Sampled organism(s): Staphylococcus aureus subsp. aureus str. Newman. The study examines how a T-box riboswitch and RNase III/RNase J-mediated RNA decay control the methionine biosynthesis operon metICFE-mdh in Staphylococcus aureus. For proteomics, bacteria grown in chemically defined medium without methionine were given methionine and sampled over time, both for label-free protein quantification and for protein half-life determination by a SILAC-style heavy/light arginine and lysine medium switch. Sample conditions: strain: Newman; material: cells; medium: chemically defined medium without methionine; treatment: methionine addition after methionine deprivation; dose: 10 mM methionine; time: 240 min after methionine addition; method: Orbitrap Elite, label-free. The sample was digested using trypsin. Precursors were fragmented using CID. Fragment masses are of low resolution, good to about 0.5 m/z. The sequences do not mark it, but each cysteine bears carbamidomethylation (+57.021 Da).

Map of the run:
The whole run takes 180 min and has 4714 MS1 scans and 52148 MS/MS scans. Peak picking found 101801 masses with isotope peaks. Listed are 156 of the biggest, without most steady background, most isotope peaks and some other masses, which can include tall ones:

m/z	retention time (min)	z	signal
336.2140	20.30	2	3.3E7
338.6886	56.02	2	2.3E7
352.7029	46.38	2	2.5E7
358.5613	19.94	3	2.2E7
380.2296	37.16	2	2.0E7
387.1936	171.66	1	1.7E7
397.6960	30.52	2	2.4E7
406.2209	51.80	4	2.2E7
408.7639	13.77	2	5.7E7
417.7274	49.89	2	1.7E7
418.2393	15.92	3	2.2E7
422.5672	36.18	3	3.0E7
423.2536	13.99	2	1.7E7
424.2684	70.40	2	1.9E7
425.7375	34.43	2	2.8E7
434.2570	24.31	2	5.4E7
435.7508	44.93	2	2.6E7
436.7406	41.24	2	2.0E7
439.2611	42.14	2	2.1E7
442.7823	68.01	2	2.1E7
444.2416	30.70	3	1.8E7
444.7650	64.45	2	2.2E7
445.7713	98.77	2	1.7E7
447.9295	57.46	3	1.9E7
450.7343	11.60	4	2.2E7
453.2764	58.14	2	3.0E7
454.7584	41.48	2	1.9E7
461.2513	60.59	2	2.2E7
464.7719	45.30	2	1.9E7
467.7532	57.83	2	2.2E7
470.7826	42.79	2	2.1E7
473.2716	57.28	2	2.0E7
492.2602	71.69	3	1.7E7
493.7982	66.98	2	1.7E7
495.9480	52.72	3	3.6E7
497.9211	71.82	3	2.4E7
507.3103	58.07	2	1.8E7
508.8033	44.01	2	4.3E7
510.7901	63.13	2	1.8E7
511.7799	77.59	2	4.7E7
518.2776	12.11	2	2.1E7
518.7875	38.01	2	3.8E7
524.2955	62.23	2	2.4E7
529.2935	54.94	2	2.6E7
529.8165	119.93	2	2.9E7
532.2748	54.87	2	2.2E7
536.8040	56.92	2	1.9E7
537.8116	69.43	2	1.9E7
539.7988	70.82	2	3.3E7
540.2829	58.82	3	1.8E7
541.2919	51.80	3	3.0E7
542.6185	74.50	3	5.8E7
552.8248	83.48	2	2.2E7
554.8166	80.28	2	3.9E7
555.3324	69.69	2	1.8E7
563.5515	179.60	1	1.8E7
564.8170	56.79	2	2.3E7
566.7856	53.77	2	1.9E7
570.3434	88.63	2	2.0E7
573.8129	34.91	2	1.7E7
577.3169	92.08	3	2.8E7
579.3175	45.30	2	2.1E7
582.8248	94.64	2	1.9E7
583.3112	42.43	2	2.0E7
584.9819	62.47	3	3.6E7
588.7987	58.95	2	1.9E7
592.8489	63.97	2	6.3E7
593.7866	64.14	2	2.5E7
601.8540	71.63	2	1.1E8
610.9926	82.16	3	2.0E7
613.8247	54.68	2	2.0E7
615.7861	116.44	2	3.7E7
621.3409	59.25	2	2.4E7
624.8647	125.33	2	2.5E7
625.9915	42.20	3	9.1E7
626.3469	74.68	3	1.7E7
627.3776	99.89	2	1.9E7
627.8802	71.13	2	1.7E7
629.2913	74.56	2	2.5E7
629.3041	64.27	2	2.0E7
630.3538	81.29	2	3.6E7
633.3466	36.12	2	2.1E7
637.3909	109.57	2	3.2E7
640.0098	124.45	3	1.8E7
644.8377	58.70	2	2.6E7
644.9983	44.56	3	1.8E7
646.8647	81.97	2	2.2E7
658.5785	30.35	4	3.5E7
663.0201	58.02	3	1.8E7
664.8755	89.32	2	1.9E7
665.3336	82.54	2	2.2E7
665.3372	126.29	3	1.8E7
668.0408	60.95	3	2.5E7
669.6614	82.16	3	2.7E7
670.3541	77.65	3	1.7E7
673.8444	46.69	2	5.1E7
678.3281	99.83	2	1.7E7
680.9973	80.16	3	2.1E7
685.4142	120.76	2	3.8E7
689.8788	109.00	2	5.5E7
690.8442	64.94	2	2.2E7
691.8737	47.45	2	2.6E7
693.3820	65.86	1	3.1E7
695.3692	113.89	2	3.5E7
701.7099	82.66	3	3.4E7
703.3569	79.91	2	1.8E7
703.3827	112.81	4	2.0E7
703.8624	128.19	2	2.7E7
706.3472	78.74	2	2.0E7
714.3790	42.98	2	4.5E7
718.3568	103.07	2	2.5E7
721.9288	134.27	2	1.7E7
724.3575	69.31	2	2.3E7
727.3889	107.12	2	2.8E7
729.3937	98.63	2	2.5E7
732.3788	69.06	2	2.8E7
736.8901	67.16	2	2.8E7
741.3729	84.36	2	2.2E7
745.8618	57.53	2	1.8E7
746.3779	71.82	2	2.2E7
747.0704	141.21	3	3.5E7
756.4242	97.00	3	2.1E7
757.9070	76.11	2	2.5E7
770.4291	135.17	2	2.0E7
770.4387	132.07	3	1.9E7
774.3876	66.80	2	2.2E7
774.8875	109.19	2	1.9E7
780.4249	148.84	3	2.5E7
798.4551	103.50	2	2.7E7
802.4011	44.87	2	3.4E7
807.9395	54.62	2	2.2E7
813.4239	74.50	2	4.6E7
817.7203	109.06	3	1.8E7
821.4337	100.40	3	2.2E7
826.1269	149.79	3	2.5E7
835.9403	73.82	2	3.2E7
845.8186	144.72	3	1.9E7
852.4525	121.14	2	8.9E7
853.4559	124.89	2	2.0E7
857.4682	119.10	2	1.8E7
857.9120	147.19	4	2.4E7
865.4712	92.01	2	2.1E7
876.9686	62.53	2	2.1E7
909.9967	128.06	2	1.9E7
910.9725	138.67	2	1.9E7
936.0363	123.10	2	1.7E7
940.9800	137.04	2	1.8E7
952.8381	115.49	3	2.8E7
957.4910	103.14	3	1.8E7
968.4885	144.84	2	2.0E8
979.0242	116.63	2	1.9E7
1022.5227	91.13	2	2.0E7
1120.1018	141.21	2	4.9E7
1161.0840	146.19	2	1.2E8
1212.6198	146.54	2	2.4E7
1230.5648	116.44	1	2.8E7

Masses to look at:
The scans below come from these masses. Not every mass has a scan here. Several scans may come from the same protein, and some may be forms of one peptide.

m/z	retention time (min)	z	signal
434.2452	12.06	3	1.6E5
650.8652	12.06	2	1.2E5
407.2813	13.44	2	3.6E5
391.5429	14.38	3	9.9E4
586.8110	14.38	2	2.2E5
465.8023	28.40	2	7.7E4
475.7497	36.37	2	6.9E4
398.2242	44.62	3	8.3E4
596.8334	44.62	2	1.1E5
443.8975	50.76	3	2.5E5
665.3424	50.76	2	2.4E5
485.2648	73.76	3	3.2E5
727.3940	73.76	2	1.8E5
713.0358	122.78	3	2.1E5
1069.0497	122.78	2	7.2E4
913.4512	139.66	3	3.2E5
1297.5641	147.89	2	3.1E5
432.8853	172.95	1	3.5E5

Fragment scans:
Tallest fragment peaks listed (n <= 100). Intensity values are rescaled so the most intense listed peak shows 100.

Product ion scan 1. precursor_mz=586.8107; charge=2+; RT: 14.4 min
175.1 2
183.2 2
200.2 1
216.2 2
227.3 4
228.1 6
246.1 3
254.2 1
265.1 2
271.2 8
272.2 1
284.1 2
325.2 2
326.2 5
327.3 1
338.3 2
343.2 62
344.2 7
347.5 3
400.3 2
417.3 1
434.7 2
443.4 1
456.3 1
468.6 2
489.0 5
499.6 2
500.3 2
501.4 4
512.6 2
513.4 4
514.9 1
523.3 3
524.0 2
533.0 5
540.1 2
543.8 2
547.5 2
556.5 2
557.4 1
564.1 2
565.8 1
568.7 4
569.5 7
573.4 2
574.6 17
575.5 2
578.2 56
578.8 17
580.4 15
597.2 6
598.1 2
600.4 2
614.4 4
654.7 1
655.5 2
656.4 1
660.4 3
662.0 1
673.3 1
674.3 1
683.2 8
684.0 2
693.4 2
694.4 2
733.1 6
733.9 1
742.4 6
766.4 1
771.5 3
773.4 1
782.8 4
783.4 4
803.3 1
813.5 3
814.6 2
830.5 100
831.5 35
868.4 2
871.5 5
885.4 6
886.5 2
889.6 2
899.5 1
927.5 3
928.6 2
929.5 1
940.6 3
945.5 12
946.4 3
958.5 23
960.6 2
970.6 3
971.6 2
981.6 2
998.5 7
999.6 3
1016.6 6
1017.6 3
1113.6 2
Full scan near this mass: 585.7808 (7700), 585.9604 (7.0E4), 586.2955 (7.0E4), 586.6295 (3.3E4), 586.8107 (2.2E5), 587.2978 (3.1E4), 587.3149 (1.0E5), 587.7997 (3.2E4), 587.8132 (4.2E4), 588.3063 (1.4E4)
Proposed sequence: LNDTRVMPAR
Assignment confidence: fairly confident
Not ruled out: none found
Source protein: S-adenosylmethionine:tRNA ribosyltransferase-isomerase (queA, A6QHI2)
What each peak is:
246.1  y2
573.4  y5
830.5  y7
945.5  y8
600.4  b5
998.5  b9
970.6  a9
343.2  b3 or y3
578.2  precursor-18^2
831.5  y7+i
946.4  y8+i
999.6  b9+i

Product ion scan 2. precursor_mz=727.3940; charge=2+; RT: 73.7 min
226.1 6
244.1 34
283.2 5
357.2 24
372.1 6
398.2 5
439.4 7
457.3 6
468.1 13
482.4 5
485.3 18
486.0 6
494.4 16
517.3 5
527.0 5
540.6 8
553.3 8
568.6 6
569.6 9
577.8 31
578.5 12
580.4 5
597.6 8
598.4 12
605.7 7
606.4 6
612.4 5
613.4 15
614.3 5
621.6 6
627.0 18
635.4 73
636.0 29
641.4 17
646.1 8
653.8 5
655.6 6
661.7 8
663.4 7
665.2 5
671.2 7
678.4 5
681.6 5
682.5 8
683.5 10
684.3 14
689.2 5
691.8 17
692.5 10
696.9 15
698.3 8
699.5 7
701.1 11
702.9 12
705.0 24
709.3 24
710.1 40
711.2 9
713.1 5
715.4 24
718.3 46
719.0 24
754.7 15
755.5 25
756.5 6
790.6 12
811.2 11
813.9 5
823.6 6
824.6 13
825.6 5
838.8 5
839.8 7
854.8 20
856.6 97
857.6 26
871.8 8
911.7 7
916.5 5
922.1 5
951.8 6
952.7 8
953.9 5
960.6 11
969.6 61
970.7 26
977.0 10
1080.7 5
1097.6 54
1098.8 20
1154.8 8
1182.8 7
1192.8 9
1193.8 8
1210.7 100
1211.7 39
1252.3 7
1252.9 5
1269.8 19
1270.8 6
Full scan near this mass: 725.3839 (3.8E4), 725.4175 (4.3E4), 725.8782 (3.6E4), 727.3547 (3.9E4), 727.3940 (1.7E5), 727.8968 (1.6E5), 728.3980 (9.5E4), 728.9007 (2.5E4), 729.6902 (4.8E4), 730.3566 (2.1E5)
Proposed sequence: AIDGQITNFHLPK
Assignment confidence: confident
Not ruled out: none found
Source protein: S-adenosylmethionine:tRNA ribosyltransferase-isomerase (queA, A6QHI2)
What each peak is:
244.1  y2
494.4  y4
641.4  y5
755.5  y6
856.6  y7
969.6  y8
1154.8  y10
577.8  y10^2
1269.8  y11
635.4  y11^2
485.3  b5
598.4  b6
960.6  b9
1210.7  b11
580.4  b6-18
682.5  b7-17
457.3  a5
357.2  b4 or y3
1097.6  y9 or b10
718.3  precursor-18^2
756.5  y6+i
857.6  y7+i
970.7  y8+i
1211.7  b11+i
1270.8  y11+i

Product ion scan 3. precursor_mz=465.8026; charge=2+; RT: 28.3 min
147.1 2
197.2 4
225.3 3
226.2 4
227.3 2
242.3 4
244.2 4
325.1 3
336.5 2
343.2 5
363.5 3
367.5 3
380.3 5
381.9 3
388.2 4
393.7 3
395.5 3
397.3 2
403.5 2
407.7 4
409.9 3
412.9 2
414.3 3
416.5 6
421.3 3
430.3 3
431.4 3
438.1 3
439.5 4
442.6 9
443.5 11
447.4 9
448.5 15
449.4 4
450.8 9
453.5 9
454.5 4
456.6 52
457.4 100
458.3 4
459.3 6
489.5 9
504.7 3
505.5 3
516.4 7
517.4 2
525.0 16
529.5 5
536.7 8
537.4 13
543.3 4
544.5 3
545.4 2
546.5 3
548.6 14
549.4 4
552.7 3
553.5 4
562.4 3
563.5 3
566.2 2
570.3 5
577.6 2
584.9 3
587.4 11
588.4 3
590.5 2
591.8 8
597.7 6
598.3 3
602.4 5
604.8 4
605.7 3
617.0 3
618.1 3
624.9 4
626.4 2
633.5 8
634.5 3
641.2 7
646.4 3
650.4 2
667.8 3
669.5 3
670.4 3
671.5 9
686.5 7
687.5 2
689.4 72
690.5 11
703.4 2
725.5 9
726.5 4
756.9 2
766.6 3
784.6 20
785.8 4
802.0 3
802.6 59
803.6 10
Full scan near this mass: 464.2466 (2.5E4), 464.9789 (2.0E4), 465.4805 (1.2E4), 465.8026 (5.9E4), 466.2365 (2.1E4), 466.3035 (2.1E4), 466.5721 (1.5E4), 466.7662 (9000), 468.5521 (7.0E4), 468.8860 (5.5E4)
Proposed sequence: KLSLTGAIK
Assignment confidence: leaning
Not ruled out: none found
Source protein: Ribosome biogenesis GTPase A (NWMN_1153, A0A0H3KCE7), if the peptide is right
What each peak is:
147.1  y1
489.5  y5
602.4  y6
689.4  y7
802.6  y8
543.3  b5
671.5  b7
784.6  b8
225.3  b2-17
766.6  b8-18
456.6  precursor-18^2
690.5  y7+i
785.8  b8+i
803.6  y8+i

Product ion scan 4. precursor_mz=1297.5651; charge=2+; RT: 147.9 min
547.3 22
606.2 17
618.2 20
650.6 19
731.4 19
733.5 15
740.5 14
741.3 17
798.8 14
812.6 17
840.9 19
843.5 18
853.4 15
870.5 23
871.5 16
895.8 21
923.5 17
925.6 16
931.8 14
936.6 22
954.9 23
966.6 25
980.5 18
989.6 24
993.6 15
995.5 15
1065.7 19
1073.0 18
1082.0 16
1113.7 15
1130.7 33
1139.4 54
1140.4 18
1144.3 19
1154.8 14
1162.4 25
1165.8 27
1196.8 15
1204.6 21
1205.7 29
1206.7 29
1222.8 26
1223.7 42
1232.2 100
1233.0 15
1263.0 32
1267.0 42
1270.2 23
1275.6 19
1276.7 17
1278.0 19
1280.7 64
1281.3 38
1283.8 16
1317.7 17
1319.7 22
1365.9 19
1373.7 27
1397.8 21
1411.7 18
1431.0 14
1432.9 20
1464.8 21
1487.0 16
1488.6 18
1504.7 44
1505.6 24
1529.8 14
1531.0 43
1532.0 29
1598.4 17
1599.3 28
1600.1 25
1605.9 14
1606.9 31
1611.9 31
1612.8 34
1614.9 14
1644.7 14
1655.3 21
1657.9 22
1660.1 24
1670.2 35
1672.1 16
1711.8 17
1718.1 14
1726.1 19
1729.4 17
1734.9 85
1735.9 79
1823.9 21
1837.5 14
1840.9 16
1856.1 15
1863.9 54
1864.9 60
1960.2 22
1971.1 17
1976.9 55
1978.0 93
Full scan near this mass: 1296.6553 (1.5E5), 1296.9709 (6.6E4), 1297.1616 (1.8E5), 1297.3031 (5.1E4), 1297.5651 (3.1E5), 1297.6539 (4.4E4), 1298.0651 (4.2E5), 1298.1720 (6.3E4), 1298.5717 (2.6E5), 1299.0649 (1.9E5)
Proposed sequence: IGNYCFDIFKDMTEELANDANN
Assignment confidence: confident
Not ruled out: none found
Source protein: Ribosome biogenesis GTPase A (NWMN_1153, A0A0H3KCE7)
What each peak is:
547.3  y5
618.2  y6
731.4  y7
989.6  y9
1464.8  y13
1611.9  y14
870.5  b7
1130.7  b9
1373.7  b11
1504.7  b12
1605.9  b13
1734.9  b14
1863.9  b15
1976.9  b16
1139.4  b19^2
843.5  y8-17
1204.6  y11-17
853.4  b7-17
966.6  b8-17
1113.7  b9-17
871.5  b7+i
1505.6  b12+i
1612.8  y14+i
1735.9  b14+i
1864.9  b15+i

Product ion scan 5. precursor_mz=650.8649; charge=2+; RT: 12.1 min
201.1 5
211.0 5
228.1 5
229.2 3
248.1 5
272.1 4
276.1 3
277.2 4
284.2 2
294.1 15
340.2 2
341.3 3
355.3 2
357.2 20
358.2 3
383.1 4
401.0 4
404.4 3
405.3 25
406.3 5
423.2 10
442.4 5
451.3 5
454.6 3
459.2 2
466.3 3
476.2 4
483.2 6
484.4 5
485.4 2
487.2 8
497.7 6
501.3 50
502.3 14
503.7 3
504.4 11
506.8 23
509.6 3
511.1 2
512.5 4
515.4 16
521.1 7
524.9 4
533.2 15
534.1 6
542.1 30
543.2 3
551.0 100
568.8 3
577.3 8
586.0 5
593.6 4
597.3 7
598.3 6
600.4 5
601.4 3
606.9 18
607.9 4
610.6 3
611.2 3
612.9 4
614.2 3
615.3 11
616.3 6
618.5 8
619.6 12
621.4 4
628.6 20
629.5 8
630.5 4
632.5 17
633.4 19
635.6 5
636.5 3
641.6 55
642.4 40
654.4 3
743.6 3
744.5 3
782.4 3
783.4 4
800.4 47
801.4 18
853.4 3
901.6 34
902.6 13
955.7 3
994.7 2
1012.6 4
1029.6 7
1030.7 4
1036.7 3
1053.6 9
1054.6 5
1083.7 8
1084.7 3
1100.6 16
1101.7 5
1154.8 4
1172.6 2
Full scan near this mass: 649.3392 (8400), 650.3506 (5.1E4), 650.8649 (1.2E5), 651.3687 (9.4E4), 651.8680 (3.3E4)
Proposed sequence: SIAQTGNKPGVTK
Assignment confidence: confident
Not ruled out: none found
Source protein: Ribosome biogenesis GTPase A (NWMN_1153, A0A0H3KCE7)
What each peak is:
248.1  y2
901.6  y9
1029.6  y10
515.4  y10^2
1100.6  y11
551.0  y11^2
201.1  b2
272.1  b3
1053.6  b11
383.1  b4-17
501.3  y5 or b5
800.4  y8 or b8
641.6  precursor-18^2
902.6  y9+i
1030.7  y10+i
1054.6  b11+i
1101.7  y11+i

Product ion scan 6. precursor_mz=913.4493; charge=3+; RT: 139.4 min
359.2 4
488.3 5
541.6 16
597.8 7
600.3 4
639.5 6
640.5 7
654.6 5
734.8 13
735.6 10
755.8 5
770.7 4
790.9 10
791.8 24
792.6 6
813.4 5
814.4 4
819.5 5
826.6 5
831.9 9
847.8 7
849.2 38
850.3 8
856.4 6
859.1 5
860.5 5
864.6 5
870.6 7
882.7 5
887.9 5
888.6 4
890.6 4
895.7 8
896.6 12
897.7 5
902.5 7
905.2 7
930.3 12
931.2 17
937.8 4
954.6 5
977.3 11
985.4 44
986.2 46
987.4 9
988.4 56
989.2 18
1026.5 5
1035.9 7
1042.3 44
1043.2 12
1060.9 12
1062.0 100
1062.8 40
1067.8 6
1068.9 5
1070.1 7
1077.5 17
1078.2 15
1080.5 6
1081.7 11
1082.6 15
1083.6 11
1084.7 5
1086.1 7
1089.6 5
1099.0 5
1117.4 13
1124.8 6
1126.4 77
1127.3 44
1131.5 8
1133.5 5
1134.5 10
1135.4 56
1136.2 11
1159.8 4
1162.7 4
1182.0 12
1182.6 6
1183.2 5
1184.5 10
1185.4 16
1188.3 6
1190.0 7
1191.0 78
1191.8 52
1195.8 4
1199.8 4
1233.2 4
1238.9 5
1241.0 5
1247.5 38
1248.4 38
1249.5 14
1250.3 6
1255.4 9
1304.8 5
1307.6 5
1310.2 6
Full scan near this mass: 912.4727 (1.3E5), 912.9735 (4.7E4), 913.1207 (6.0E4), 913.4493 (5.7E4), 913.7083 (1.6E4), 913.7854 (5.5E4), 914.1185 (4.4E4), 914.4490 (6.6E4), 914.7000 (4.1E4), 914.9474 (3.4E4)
Proposed sequence: MNIEEFDYDLPESLIAQ[Deamidated]TPLKDR
Assignment confidence: tentative
Not ruled out: none found
Source protein: S-adenosylmethionine:tRNA ribosyltransferase-isomerase (queA, A6QHI2), if the peptide is right
What each peak is:
734.8  y13^2
791.8  y14^2
930.3  y16^2
988.4  y17^2
1062.0  y18^2
1126.4  y19^2
1191.0  y20^2
1247.5  y21^2
831.9  y21^3
359.2  b3
488.3  b4
896.6  b15-18^2
849.2  y15^2 or b14^2
1042.3  b8 or y9

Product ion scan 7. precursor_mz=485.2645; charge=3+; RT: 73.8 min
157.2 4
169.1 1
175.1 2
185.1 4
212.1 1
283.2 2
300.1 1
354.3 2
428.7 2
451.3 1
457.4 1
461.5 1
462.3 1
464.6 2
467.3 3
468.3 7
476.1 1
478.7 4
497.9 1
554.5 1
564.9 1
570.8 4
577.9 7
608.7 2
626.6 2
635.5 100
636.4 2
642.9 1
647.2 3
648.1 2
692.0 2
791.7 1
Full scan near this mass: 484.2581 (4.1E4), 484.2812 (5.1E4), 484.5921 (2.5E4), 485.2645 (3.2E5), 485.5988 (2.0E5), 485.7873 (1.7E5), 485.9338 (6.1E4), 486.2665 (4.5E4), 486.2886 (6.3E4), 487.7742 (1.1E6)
Proposed sequence: AIDGQITNFHLPK
Assignment confidence: fairly confident
Not ruled out: none found
Source protein: S-adenosylmethionine:tRNA ribosyltransferase-isomerase (queA, A6QHI2)
What each peak is:
577.9  y10^2
635.5  y11^2
185.1  b2
467.3  b5-18
468.3  b5-17
157.2  a2

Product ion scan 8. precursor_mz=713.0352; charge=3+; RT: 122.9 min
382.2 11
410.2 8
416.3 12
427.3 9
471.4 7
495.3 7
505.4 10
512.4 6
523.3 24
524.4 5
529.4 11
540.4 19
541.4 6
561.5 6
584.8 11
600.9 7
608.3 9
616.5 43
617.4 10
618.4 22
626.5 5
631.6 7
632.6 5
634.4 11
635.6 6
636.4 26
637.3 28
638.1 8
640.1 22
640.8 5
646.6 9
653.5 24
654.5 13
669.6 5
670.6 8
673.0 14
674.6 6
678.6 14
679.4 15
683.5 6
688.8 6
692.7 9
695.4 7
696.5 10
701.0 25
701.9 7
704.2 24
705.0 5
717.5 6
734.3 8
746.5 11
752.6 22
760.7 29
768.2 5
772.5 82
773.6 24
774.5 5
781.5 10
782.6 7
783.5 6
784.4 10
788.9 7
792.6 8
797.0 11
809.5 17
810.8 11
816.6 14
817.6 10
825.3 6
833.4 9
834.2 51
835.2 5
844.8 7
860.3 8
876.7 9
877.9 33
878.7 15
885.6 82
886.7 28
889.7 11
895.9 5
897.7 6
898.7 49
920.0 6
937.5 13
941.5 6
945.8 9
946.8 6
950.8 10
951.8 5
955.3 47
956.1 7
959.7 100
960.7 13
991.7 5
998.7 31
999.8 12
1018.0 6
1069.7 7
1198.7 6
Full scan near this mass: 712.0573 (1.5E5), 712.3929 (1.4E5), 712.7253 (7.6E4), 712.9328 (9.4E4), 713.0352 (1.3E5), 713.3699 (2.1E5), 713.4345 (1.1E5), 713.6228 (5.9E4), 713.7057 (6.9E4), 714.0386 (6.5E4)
Proposed sequence: DIIEYFRPGDTLVLNDTR
Assignment confidence: confident
Not ruled out: none found
Source protein: S-adenosylmethionine:tRNA ribosyltransferase-isomerase (queA, A6QHI2)
What each peak is:
505.4  y4
618.4  y5
717.5  y6
600.9  y11^2
679.4  y12^2
752.6  y13^2
834.2  y14^2
898.7  y15^2
955.3  y16^2
637.3  y16^3
471.4  b4
634.4  b5
781.5  b6
937.5  b7
760.7  b13^2

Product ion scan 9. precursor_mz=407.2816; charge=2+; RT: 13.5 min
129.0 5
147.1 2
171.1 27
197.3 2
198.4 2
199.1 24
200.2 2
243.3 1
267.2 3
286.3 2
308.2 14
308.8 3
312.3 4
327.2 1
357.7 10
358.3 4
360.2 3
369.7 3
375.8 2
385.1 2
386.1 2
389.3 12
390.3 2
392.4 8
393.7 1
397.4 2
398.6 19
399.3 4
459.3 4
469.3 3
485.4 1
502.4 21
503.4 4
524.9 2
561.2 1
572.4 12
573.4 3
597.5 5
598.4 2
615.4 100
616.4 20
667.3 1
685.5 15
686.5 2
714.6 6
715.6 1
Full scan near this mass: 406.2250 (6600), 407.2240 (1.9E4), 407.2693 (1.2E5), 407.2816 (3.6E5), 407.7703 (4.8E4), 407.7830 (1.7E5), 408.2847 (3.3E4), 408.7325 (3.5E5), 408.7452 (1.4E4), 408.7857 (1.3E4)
Proposed sequence: VVILNKK
Assignment confidence: confident
Not ruled out: none found
Source protein: Ribosome biogenesis GTPase A (NWMN_1153, A0A0H3KCE7)
What each peak is:
147.1  y1
389.3  y3
502.4  y4
615.4  y5
308.2  y5^2
714.6  y6
357.7  y6^2
199.1  b2
312.3  b3
597.5  y5-18
171.1  a2
398.6  precursor-18^2
390.3  y3+i
503.4  y4+i
616.4  y5+i
715.6  y6+i

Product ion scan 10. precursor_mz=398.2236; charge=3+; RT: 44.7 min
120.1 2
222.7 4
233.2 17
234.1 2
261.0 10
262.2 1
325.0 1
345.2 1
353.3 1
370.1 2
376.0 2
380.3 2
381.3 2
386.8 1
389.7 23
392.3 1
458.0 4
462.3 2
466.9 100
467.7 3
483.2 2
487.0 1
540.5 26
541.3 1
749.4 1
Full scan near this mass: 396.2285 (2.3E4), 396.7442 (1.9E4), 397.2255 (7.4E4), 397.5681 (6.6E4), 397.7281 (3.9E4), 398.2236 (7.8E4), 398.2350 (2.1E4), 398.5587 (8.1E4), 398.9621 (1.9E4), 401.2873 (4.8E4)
Proposed sequence: LFGLKEETGAK
Assignment confidence: confident
Not ruled out: none found
Source protein: S-adenosylmethionine:tRNA ribosyltransferase-isomerase (queA, A6QHI2)
What each peak is:
466.9  y9^2
540.5  y10^2
261.0  b2
458.0  y9-18^2
233.2  a2

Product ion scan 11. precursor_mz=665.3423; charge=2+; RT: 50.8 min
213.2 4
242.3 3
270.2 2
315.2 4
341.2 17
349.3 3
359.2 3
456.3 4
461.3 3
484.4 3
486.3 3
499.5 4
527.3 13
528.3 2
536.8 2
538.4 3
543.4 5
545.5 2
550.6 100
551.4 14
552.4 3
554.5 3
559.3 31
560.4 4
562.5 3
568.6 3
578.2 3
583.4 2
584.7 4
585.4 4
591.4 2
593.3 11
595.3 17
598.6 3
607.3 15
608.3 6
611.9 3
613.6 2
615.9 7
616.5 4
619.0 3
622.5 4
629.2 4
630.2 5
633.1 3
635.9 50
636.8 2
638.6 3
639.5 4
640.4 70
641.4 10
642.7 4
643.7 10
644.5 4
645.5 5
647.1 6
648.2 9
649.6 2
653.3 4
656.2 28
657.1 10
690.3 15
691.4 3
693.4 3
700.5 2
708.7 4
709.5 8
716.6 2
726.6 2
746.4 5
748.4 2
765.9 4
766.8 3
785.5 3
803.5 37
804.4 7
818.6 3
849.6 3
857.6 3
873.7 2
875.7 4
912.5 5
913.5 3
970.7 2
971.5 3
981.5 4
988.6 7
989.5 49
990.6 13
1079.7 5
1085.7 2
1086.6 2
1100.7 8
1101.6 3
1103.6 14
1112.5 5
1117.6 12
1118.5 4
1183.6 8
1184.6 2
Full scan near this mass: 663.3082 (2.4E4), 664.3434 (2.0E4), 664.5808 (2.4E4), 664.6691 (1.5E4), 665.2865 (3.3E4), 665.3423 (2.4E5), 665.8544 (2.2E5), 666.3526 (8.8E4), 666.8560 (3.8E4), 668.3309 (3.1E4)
Proposed sequence: VIQWYPGHMAK
Assignment confidence: confident
Not ruled out: none found
Source protein: Ribosome biogenesis GTPase A (NWMN_1153, A0A0H3KCE7)
What each peak is:
349.3  y3
486.3  y4
543.4  y5
640.4  y6
803.5  y7
989.5  y8
1117.6  y9
559.3  y9^2
213.2  b2
341.2  b3
527.3  b4
690.3  b5
981.5  b8
1112.5  b9
1183.6  b10
656.2  precursor-18^2
528.3  b4+i
641.4  y6+i
691.4  b5+i
804.4  y7+i
990.6  y8+i
1118.5  y9+i
1184.6  b10+i

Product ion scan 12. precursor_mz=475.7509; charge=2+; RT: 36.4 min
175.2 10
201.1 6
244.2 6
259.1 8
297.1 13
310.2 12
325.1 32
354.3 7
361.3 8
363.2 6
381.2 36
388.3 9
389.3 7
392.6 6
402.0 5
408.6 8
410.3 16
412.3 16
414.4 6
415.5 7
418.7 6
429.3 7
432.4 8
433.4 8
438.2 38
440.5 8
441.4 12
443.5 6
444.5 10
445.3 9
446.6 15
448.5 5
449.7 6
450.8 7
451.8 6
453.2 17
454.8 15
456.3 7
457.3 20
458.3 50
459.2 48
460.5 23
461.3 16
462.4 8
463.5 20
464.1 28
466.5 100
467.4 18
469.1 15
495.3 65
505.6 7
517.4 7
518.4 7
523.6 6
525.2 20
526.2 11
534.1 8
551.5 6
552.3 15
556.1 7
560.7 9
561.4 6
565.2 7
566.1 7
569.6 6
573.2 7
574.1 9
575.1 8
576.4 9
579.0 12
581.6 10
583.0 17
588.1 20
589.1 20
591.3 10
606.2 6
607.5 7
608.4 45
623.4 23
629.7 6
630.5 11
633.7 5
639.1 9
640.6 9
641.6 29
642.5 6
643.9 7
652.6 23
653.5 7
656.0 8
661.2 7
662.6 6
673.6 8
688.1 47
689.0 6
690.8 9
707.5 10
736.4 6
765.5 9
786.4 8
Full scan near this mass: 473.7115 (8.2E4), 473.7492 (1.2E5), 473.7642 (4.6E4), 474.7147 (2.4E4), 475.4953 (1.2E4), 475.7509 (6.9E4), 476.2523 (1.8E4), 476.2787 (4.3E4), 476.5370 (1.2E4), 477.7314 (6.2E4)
Proposed sequence: ENVLNAYK
Assignment confidence: leaning
Not ruled out: none found
Source protein: S-adenosylmethionine:tRNA ribosyltransferase-isomerase (queA, A6QHI2), if the peptide is right
What each peak is:
310.2  y2
381.2  y3
495.3  y4
608.4  y5
707.5  y6
244.2  b2
456.3  b4
363.2  y3-18
325.1  b3-18
438.2  b4-18
552.3  b5-18
623.4  b6-18
786.4  b7-18
466.5  precursor-18^2

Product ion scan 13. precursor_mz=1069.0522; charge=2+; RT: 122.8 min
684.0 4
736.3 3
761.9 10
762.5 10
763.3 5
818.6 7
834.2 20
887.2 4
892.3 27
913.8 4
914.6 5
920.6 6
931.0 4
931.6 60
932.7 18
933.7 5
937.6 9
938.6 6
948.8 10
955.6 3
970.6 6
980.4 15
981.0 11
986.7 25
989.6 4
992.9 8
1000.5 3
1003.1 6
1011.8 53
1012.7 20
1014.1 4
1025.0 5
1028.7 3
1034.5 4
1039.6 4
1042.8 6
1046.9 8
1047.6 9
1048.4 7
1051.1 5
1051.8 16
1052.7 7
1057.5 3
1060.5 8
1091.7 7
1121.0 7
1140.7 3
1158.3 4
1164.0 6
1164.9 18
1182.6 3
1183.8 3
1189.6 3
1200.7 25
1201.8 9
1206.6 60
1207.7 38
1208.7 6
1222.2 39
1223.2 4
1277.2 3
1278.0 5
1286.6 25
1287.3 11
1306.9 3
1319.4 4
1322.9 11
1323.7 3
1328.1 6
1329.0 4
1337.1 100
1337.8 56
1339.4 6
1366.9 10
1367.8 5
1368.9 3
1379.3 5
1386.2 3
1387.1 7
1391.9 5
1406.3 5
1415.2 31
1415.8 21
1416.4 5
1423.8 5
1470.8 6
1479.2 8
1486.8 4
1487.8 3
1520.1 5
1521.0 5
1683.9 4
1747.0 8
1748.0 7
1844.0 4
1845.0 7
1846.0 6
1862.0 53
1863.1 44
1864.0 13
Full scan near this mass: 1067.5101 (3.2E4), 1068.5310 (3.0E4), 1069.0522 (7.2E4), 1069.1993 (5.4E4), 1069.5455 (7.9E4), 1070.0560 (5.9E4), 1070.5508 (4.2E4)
Proposed sequence: DIIEYFRPGDTLVLNDTR
Assignment confidence: confident
Not ruled out: none found
Source protein: S-adenosylmethionine:tRNA ribosyltransferase-isomerase (queA, A6QHI2)
What each peak is:
931.6  y8
1200.7  y11
834.2  y14^2
1011.8  y17^2
937.6  b7
1034.5  b8
1091.7  b9
1206.6  b10
1747.0  b15
1862.0  b16
914.6  y8-17
1028.7  y9-18
1182.6  y11-18
1486.8  y13-17
920.6  b7-17
1189.6  b10-17
1844.0  b16-18
1845.0  b16-17
932.7  y8+i
938.6  b7+i
1201.8  y11+i
1207.7  b10+i
1487.8  y13-17+i
1748.0  b15+i
1846.0  b16-17+i
1863.1  b16+i

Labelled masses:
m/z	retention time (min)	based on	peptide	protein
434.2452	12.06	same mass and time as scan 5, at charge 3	SIAQTGNKPGVTK	Ribosome biogenesis GTPase A (A0A0H3KCE7)
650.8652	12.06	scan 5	SIAQTGNKPGVTK	Ribosome biogenesis GTPase A (A0A0H3KCE7)
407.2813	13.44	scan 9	VVILNKK	Ribosome biogenesis GTPase A (A0A0H3KCE7)
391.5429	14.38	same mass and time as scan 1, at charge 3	LNDTRVMPAR	queA
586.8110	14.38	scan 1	LNDTRVMPAR	queA
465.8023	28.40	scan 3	KLSLTGAIK (uncertain)	Ribosome biogenesis GTPase A (A0A0H3KCE7), if the peptide is right
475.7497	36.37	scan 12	ENVLNAYK (uncertain)	queA, if the peptide is right
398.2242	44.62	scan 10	LFGLKEETGAK	queA
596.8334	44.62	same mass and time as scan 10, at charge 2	LFGLKEETGAK	queA
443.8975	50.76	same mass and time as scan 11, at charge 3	VIQWYPGHMAK	Ribosome biogenesis GTPase A (A0A0H3KCE7)
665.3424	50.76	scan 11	VIQWYPGHMAK	Ribosome biogenesis GTPase A (A0A0H3KCE7)
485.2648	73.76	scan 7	AIDGQITNFHLPK	queA
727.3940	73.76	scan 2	AIDGQITNFHLPK	queA
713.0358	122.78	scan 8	DIIEYFRPGDTLVLNDTR	queA
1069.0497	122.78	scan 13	DIIEYFRPGDTLVLNDTR	queA
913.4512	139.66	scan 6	MNIEEFDYDLPESLIAQ[Deamidated]TPLKDR (uncertain)	queA, if the peptide is right
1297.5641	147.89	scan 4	IGNYCFDIFKDMTEELANDANN	Ribosome biogenesis GTPase A (A0A0H3KCE7)
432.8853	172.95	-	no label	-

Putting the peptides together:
- Scans 1, 2, 7, 8, 10 and 13: 4 peptides of S-adenosylmethionine:tRNA ribosyltransferase-isomerase (queA, A6QHI2). These scans cover residues 45-78 and 289-301 of its 341 residues. Scans 6 and 12 may belong here too.
- Scans 4, 5, 9 and 11: 4 peptides of Ribosome biogenesis GTPase A (NWMN_1153, A0A0H3KCE7). These scans cover residues 2-12, 54-60, 144-156 and 273-294 of its 294 residues. Scan 3 may belong here too.